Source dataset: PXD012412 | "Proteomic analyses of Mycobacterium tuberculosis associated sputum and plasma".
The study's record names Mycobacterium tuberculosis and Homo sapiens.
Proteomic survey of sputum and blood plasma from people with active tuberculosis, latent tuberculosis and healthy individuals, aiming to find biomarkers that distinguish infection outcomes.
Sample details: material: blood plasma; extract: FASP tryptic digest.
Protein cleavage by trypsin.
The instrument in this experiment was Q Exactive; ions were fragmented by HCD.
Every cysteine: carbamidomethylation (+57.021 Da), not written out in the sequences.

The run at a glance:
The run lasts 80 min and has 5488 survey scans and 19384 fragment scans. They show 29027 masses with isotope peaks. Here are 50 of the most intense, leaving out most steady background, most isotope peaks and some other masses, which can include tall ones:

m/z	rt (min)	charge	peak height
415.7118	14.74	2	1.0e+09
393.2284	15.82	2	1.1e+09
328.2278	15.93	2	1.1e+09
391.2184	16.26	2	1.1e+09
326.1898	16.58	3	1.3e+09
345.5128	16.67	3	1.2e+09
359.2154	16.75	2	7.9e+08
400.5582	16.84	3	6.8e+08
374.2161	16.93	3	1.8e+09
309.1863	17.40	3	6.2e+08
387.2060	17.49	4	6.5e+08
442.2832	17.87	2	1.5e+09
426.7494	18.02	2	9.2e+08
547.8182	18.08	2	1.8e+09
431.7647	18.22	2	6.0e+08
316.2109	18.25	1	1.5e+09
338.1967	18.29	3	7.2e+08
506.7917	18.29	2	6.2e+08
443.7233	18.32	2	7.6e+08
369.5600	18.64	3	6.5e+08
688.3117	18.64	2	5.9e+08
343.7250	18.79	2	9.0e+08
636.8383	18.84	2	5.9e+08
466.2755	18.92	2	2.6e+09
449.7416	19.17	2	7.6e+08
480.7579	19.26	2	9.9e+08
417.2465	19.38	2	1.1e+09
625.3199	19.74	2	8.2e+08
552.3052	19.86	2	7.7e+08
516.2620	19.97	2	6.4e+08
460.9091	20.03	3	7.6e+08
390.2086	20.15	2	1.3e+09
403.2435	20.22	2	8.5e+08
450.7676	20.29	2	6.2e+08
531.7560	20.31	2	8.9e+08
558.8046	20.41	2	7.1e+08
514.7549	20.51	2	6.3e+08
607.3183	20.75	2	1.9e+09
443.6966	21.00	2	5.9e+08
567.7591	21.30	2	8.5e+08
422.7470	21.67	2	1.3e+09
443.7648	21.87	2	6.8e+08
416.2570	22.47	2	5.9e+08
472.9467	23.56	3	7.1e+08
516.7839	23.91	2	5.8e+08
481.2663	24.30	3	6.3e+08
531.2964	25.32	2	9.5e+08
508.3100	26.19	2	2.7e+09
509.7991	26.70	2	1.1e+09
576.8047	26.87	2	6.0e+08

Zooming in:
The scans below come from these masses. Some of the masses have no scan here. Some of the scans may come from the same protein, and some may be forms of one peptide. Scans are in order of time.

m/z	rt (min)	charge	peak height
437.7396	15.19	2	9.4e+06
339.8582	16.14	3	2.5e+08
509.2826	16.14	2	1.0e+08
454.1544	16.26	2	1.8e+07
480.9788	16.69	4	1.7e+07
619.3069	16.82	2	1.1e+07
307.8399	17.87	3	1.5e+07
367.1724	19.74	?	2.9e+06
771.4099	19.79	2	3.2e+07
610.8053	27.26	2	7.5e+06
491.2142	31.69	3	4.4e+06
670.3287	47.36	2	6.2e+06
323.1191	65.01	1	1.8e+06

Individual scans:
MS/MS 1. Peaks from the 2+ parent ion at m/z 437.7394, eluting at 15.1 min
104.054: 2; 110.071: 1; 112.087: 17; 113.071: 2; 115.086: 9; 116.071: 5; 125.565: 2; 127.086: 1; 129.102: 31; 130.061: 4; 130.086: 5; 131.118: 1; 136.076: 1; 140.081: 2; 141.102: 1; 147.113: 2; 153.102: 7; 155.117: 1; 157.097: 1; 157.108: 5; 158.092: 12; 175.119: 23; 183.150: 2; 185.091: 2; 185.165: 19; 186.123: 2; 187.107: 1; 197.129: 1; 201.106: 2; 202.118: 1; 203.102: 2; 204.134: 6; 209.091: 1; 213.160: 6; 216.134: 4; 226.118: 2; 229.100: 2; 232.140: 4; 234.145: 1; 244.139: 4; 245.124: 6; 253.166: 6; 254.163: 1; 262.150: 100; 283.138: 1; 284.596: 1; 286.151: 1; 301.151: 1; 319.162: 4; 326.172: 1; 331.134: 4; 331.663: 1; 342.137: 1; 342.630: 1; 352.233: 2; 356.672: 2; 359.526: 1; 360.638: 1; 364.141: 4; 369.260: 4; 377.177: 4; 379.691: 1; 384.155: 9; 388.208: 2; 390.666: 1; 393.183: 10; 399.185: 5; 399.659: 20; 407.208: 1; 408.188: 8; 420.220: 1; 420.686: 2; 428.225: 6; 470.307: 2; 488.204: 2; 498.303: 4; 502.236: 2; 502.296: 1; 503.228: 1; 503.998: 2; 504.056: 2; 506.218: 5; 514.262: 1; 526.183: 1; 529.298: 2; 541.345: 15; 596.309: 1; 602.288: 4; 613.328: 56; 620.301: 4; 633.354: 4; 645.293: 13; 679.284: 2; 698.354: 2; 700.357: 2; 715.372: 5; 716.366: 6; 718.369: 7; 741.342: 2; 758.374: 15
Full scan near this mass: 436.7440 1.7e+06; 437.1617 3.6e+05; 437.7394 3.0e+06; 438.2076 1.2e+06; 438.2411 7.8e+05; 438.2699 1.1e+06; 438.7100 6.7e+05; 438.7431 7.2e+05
Leading candidate: VLREDSR (prob. 99%)
Interpreted peaks:
immonium R-NH3	112.087
y1-H2O	157.108
y1-NH3	158.092
y1	175.119
a2	185.165
b2	213.160
y2-H2O	244.139
y2-NH3	245.124
y2	262.150
int. RE	286.151
y5^2	331.663
b3-NH3	352.233
b3	369.260
y3	377.177
y6-NH3^2	379.691
y6^2	388.208
a4	470.307
y4-H2O	488.204
b4	498.303
y4	506.218
int. LRED	514.262
b5	613.328
y5-NH3	645.293
b6	700.357
y6-NH3	758.374

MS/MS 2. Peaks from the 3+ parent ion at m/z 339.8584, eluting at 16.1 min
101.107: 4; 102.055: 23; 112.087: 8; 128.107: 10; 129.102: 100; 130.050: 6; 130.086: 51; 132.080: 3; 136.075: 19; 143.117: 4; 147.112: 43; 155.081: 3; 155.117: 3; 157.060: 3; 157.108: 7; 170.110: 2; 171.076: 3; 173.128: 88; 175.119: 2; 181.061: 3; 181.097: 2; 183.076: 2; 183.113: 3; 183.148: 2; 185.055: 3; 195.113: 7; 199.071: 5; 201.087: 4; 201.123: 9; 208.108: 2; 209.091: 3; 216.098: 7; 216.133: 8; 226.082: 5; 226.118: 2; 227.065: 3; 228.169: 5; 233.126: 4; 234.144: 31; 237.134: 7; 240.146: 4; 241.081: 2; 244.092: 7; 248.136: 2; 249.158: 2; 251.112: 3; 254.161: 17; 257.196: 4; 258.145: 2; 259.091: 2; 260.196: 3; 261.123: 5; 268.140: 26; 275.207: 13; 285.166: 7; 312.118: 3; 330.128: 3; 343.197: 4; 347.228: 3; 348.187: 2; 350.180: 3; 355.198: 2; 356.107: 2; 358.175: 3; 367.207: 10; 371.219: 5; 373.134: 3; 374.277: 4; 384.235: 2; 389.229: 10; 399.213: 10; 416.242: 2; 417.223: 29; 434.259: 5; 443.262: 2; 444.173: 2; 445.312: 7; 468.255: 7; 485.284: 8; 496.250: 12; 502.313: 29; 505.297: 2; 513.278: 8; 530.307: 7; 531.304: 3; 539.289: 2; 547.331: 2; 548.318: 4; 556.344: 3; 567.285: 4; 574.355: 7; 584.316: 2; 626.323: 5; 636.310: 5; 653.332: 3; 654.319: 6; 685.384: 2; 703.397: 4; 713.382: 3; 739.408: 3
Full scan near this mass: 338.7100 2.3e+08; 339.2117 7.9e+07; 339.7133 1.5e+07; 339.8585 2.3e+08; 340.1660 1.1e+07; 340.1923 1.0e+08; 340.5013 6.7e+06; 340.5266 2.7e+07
Leading candidate: QRVEASISK (prob. 90%)
Interpreted peaks:
immonium K	101.107
immonium E	102.055
immonium R-NH3	112.087
y1-H2O	129.102
y1-NH3	130.086
y1	147.112
y2-H2O	216.133
y2	234.144
b4-H2O^2	248.136
b2-NH3	268.140
b2	285.166
y3	347.228
y7^2	367.207
b3	384.235
y4	434.259
a4	485.284
b4-NH3	496.250
y5	505.297
b4	513.278
b5-NH3	567.285
b5	584.316
b6-H2O	653.332
b6-NH3	654.319

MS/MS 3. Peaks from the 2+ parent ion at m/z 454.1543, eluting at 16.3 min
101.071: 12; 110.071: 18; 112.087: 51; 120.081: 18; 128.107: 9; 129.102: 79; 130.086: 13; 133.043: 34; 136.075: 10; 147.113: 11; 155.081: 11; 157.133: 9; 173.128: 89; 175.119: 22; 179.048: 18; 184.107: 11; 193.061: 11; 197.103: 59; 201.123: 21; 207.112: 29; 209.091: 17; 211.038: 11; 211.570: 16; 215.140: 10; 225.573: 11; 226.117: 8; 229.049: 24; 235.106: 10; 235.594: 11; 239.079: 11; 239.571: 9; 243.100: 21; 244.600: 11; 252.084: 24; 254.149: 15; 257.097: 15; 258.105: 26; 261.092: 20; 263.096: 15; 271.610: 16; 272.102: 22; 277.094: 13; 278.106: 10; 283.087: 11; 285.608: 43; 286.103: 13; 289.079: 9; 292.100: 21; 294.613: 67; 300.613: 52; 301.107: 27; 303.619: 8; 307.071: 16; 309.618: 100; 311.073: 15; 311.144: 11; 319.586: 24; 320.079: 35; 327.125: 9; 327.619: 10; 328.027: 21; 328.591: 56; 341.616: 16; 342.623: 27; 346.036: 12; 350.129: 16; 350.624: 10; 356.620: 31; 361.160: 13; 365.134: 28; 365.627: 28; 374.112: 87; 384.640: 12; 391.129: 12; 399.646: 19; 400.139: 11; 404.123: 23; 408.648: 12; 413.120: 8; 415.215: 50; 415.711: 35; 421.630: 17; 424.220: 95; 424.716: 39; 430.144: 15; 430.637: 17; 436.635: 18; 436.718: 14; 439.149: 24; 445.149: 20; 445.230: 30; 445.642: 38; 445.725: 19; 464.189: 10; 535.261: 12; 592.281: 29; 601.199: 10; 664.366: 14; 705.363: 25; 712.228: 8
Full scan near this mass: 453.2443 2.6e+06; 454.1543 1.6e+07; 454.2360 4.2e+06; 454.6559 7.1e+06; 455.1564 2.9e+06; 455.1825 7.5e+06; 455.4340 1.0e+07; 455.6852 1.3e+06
Leading candidate: unassigned

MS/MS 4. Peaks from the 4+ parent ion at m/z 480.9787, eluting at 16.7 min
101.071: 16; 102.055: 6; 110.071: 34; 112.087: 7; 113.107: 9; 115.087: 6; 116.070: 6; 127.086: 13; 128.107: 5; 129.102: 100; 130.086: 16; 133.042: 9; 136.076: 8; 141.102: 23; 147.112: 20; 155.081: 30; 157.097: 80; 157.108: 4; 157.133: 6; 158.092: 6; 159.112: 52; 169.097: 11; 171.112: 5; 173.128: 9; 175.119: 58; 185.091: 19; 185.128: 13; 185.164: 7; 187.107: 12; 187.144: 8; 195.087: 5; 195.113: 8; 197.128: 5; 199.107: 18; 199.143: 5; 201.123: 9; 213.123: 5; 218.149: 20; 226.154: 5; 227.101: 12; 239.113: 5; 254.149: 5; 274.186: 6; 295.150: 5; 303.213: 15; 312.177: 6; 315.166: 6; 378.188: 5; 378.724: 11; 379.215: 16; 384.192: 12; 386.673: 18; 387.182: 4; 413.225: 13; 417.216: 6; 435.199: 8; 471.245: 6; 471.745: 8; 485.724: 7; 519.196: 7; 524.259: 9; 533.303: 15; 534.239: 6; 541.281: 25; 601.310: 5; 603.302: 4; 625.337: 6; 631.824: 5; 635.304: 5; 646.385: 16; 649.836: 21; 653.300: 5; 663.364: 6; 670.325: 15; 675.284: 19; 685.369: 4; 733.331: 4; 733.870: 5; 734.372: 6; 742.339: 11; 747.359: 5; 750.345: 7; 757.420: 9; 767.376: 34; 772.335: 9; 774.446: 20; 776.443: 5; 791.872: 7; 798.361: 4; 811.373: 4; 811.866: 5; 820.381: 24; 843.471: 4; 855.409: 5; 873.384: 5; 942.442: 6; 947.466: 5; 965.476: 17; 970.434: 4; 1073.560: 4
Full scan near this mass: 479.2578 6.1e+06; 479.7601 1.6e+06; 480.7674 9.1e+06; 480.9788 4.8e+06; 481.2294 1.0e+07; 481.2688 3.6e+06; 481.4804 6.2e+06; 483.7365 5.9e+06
Leading candidate: SPPGVCSRDPTPEQTHR (prob. 99%)
Interpreted peaks:
immonium Q	101.071
immonium E	102.055
immonium H	110.071
immonium R-NH3	112.087
immonium C(cam)	133.042
a2	157.097
y1-H2O	157.108
y1-NH3	158.092
y1	175.119
b2	185.091
a3	254.149
y2-NH3	295.150
y2	312.177
y6^2	384.192
y3	413.225
int. CSRD	519.196
y4-NH3	524.259
y4	541.281
y5-NH3	653.300
y5	670.325
y12-H2O^2	733.331
y12^2	742.339
y6-NH3	750.345
y6	767.376
y13^2	791.872
y14-H2O^2	811.373
y14-NH3^2	811.866
y14^2	820.381
y8-H2O	947.466
y8	965.476
Probable second peptide in the scan: SVQLTEKR, 2+, precursor 480.78. Ions: b2 187.107, y2 303.213, b3 315.166, y4 533.303, y5 646.385, y6 774.446

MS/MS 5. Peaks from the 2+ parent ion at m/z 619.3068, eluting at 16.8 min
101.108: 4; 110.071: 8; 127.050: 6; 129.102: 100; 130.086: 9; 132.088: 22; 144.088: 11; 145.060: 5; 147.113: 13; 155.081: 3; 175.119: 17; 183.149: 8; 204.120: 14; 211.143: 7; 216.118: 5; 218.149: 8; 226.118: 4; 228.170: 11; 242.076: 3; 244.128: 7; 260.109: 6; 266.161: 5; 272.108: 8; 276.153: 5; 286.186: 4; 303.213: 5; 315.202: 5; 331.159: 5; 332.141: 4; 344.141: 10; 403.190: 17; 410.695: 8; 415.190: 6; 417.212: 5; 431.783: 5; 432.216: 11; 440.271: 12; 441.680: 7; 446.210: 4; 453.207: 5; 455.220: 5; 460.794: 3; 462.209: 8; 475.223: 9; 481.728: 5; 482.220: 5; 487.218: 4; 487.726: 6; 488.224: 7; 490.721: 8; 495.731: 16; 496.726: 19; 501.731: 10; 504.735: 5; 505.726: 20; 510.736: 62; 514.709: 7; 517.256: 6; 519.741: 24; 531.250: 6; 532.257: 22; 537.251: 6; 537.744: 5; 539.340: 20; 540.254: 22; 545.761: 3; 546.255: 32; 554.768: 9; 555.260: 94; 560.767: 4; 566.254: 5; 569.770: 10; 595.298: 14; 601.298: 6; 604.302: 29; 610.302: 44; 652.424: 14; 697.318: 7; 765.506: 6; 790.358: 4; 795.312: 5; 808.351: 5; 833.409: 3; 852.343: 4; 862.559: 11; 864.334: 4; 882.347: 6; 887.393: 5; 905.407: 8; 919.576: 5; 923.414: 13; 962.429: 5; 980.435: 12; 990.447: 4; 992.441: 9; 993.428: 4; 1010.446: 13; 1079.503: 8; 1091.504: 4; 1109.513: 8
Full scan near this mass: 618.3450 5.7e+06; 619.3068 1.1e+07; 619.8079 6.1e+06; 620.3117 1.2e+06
Leading candidate: not identified

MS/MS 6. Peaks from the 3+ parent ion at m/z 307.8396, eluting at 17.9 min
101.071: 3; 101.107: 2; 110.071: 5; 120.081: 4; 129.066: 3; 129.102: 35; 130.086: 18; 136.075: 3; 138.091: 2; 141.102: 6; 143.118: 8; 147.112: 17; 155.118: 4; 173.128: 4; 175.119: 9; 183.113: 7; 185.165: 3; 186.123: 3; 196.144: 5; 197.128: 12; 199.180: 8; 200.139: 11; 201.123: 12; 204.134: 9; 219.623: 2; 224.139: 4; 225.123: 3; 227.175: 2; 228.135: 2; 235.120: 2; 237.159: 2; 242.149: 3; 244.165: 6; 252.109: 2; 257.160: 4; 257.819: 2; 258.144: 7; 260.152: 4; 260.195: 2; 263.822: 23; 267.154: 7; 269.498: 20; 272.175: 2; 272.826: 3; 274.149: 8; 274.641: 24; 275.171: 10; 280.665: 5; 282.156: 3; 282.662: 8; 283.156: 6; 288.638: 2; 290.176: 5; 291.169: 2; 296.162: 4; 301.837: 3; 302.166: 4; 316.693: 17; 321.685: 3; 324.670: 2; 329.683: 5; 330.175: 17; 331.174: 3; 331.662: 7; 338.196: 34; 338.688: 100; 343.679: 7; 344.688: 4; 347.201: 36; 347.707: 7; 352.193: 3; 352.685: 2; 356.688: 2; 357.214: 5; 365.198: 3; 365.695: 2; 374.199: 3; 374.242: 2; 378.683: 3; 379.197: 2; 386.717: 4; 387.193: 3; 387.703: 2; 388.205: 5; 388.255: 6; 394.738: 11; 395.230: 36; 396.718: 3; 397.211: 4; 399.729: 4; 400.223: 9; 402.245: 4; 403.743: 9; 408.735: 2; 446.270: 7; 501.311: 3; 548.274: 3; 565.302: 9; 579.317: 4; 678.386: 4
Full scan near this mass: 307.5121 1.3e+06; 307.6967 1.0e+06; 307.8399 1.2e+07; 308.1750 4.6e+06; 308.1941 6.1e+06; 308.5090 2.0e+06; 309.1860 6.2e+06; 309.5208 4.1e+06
Leading candidate: no peptide assigned

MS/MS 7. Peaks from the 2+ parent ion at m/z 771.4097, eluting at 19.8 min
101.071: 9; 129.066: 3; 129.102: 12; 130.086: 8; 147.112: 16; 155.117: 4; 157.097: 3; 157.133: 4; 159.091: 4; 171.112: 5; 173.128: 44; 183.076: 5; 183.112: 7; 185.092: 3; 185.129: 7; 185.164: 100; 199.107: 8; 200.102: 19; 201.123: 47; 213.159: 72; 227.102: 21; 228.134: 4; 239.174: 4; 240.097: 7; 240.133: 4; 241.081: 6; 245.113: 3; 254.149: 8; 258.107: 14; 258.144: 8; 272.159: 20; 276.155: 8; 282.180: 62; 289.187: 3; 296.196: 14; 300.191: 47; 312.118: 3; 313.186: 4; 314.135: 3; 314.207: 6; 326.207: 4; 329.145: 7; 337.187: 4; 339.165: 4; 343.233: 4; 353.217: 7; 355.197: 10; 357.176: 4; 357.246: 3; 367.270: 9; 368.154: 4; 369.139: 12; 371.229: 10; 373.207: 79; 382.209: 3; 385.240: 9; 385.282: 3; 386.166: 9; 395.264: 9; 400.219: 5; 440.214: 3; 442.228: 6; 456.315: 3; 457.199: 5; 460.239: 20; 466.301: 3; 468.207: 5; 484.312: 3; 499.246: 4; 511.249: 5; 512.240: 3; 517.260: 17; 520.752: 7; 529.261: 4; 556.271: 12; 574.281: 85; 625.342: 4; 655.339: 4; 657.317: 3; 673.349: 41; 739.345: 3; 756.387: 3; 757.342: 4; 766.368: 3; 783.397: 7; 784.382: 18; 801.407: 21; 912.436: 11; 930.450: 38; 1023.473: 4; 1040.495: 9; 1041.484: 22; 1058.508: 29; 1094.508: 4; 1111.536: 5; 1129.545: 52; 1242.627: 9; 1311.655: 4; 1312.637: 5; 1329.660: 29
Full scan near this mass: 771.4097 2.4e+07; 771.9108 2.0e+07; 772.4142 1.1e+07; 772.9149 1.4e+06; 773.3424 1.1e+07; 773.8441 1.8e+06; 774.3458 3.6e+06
Leading candidate: VLSLAQEQVGGSPEK (prob. 99%)
Interpreted peaks:
immonium Q	101.071
y1-H2O	129.102
y1-NH3	130.086
y1	147.112
int. VG	157.097
int. LA-CO	157.133
int. LS-CO	173.128
int. LS-H2O	183.112
int. SP	185.092
int. LA	185.129
a2	185.164
int. PE-CO	199.107
int. AQ	200.102
int. LS	201.123
b2	213.159
int. PE	227.102
int. QV	228.134
int. QE-H2O	240.097
int. SLA-H2O	254.149
int. QE	258.107
y2-H2O	258.144
int. SLA	272.159
y2	276.155
b3-H2O	282.180
int. LSL-H2O	296.196
b3	300.191
int. LAQ	313.186
int. SPE	314.135
int. LSL	314.207
int. AQE	329.145
int. EQV-H2O	339.165
y3-H2O	355.197
int. EQV	357.176
int. QEQ-H2O	368.154
y3	373.207
int. QEQ	386.166
b4-H2O	395.264
int. SLAQ	400.219
y4-H2O	442.228
a5	456.315
int. AQEQ	457.199
y4	460.239
b5-H2O	466.301
b5	484.312
y5-H2O	499.246
y5	517.260
y10-H2O^2	520.752
y6-H2O	556.271
y6	574.281
y7-H2O	655.339
y7	673.349
y8-H2O	783.397
y8-NH3	784.382
y8	801.407
y9-H2O	912.436
y9	930.450
y10-H2O	1040.495
y10-NH3	1041.484
y10	1058.508
y11-H2O	1111.536
y11	1129.545
y12	1242.627
y13-H2O	1311.655
y13-NH3	1312.637
y13	1329.660

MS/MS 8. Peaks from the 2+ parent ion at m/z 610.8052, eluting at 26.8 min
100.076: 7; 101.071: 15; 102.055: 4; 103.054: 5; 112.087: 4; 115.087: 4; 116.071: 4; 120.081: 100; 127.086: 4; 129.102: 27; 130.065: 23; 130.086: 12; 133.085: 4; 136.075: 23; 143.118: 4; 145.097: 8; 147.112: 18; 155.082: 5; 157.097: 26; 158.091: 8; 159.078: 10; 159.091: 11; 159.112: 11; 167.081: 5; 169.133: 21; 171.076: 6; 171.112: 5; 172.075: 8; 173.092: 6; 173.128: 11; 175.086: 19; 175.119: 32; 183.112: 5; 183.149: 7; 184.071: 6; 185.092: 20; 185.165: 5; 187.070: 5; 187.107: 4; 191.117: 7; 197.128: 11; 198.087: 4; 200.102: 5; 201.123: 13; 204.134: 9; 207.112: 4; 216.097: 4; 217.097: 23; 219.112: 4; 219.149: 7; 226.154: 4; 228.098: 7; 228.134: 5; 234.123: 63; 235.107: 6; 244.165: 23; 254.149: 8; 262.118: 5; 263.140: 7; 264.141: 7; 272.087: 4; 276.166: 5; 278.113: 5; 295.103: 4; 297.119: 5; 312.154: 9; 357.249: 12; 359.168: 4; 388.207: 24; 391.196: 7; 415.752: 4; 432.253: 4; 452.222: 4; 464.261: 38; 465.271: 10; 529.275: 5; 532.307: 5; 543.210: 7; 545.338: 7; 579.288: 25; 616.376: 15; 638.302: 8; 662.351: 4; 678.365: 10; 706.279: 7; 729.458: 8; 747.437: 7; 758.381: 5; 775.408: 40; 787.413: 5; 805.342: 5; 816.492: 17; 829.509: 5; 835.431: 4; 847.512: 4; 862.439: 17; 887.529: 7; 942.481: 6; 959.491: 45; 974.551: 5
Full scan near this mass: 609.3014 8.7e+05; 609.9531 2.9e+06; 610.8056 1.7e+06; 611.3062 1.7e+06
Leading candidate: NFPSPVDAAFR (prob. 99%)
Interpreted peaks:
immonium R-NH3	112.087
immonium F	120.081
y1-NH3	158.091
y1	175.119
a2	234.123
b2	262.118
int. PVD	312.154
b3	359.168
y7^2	388.207
y4	464.261
y5	579.288
y7-NH3	758.381
y7	775.408
y8	862.439
y9	959.491

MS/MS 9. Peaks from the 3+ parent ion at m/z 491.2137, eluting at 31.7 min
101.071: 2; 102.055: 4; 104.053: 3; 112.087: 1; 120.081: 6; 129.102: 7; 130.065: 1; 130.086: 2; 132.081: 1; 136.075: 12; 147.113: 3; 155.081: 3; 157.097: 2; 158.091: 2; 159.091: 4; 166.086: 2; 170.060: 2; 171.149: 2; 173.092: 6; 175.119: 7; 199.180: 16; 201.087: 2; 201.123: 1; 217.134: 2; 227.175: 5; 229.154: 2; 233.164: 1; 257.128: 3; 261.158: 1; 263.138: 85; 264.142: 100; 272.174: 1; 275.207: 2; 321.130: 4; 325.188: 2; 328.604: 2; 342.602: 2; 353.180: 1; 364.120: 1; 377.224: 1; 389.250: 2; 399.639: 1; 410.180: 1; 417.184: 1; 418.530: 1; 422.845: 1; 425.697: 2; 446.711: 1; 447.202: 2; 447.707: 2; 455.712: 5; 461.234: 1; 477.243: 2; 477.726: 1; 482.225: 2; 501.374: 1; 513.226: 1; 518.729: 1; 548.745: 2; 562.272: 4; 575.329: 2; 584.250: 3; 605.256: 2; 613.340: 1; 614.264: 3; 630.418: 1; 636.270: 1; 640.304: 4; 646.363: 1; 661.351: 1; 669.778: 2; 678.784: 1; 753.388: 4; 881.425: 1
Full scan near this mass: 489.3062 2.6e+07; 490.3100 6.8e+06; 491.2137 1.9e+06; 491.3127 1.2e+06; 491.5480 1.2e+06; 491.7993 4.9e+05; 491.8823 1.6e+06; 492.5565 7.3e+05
Leading candidate: AEMADQAAAWLTR, carrying a calcium ion in place of two protons (+37.947 Da) at an undetermined site (prob. 40%)
Interpreted peaks:
immonium Q	101.071
immonium E	102.055
immonium M	104.053
immonium R-NH3	112.087
y1-NH3	158.091
immonium W	159.091
a2	173.092
y1	175.119
b2	201.087
y3	389.250
y4	575.329
y5	646.363

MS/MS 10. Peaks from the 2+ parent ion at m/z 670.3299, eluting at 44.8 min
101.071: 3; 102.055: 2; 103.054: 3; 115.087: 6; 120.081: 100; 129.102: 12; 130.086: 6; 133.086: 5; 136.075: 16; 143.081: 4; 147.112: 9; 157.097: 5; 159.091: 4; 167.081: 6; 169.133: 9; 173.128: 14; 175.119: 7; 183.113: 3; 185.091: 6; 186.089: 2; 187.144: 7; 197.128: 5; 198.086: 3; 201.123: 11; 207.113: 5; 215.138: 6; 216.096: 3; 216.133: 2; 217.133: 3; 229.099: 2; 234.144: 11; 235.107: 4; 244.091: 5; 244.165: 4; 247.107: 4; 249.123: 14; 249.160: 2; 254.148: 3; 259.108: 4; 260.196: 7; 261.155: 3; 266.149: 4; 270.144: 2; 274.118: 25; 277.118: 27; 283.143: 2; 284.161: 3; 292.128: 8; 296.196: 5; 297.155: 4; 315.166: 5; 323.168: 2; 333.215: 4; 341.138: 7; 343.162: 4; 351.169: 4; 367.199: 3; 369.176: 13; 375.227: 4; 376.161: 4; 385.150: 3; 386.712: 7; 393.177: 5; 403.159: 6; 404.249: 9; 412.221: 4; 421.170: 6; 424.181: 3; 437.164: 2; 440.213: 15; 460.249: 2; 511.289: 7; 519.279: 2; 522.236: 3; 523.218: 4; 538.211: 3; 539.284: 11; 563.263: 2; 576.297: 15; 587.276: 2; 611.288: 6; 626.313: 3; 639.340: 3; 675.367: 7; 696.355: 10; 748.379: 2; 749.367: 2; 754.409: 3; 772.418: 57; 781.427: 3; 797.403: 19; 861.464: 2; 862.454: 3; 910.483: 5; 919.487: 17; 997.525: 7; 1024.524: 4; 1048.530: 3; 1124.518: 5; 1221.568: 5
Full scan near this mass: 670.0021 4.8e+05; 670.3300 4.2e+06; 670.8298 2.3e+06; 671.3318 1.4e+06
Leading candidate: GSFEFPVGDAVSK (prob. 99%)
Interpreted peaks:
immonium E	102.055
immonium F	120.081
y1-H2O	129.102
y1-NH3	130.086
y1	147.112
int. VG	157.097
int. PV-CO	169.133
int. PV	197.128
int. SF-CO	207.113
y2-H2O	216.133
y2	234.144
int. SF	235.107
int. GDA	244.091
int. FE-CO	249.123
int. PVG	254.148
int. FE-H2O	259.108
b3-H2O	274.118
int. FE	277.118
b3	292.128
y3	333.215
int. VGDA	343.162
int. PVGD	369.176
y8^2	386.712
a4	393.177
b4-H2O	403.159
y4	404.249
b4	421.170
int. PVGDA	440.213
y9^2	460.249
y5	519.279
int. PVGDAV	539.284
y6	576.297
y7	675.367
y8-H2O	754.409
y8	772.418
y9	919.487
y10	1048.530

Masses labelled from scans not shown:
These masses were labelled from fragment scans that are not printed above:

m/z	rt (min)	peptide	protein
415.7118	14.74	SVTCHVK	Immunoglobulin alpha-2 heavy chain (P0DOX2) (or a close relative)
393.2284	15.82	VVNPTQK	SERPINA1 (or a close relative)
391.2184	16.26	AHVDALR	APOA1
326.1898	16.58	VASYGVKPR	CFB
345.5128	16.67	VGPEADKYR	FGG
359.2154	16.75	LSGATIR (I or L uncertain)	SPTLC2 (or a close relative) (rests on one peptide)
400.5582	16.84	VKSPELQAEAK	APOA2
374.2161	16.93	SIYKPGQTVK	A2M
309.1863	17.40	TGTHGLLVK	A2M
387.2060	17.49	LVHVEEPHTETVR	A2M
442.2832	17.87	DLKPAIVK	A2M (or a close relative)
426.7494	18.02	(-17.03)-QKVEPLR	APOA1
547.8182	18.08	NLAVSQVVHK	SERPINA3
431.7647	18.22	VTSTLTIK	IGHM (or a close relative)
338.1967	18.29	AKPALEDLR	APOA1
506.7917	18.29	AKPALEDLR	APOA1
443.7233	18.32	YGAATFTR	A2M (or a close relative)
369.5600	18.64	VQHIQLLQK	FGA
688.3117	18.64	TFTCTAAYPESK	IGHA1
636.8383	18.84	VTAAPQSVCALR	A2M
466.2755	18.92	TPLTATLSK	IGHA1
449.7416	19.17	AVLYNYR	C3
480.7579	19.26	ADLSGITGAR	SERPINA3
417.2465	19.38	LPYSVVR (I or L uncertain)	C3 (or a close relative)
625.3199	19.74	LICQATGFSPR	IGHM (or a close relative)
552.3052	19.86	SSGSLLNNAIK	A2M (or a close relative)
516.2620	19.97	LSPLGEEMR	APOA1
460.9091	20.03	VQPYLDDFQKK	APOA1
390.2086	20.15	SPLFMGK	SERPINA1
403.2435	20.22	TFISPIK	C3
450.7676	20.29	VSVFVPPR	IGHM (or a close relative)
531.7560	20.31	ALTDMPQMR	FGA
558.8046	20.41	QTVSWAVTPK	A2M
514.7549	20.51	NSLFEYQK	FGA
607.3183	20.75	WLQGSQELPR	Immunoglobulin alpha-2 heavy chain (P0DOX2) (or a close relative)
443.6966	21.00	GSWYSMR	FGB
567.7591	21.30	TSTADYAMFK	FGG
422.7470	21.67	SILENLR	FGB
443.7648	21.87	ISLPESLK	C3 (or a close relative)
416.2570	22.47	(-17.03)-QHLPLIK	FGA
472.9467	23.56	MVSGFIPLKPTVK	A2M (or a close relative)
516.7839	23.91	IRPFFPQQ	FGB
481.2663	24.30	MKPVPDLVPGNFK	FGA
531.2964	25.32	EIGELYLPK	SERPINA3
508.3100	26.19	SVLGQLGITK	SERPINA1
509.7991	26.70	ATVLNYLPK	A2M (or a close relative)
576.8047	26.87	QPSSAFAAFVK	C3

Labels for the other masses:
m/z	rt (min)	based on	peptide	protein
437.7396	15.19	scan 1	VLREDSR	C4B (or a close relative)
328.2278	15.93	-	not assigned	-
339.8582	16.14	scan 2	QRVEASISK	C4B (or a close relative)
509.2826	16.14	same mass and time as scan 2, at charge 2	QRVEASISK	C4B (or a close relative)
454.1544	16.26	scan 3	not assigned	-
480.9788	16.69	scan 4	SPPGVCSRDPTPEQTHR	SERPINF2
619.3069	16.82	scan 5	not assigned	-
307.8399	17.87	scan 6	not assigned	-
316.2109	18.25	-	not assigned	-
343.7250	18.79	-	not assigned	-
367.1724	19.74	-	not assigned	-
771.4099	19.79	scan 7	VLSLAQEQVGGSPEK	C4B (or a close relative)
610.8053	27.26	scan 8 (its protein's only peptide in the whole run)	NFPSPVDAAFR	HPX (rests on one peptide)
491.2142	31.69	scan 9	AEMADQAAAWLTR, carrying a calcium ion in place of two protons (+37.947 Da) at an undetermined site (only a guess)	C4B, if the peptide is right
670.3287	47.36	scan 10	GSFEFPVGDAVSK	C4B (or a close relative)
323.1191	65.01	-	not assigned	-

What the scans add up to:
- Scans 1, 2, 7 and 10: 4 peptides of Complement C4-B (C4B, P0C0L5). These scans cover residues 917-929, 1085-1099, 1166-1174 and 1631-1637 of its 1744 residues. Each could also come from a close relative. Scan 9 may belong here too.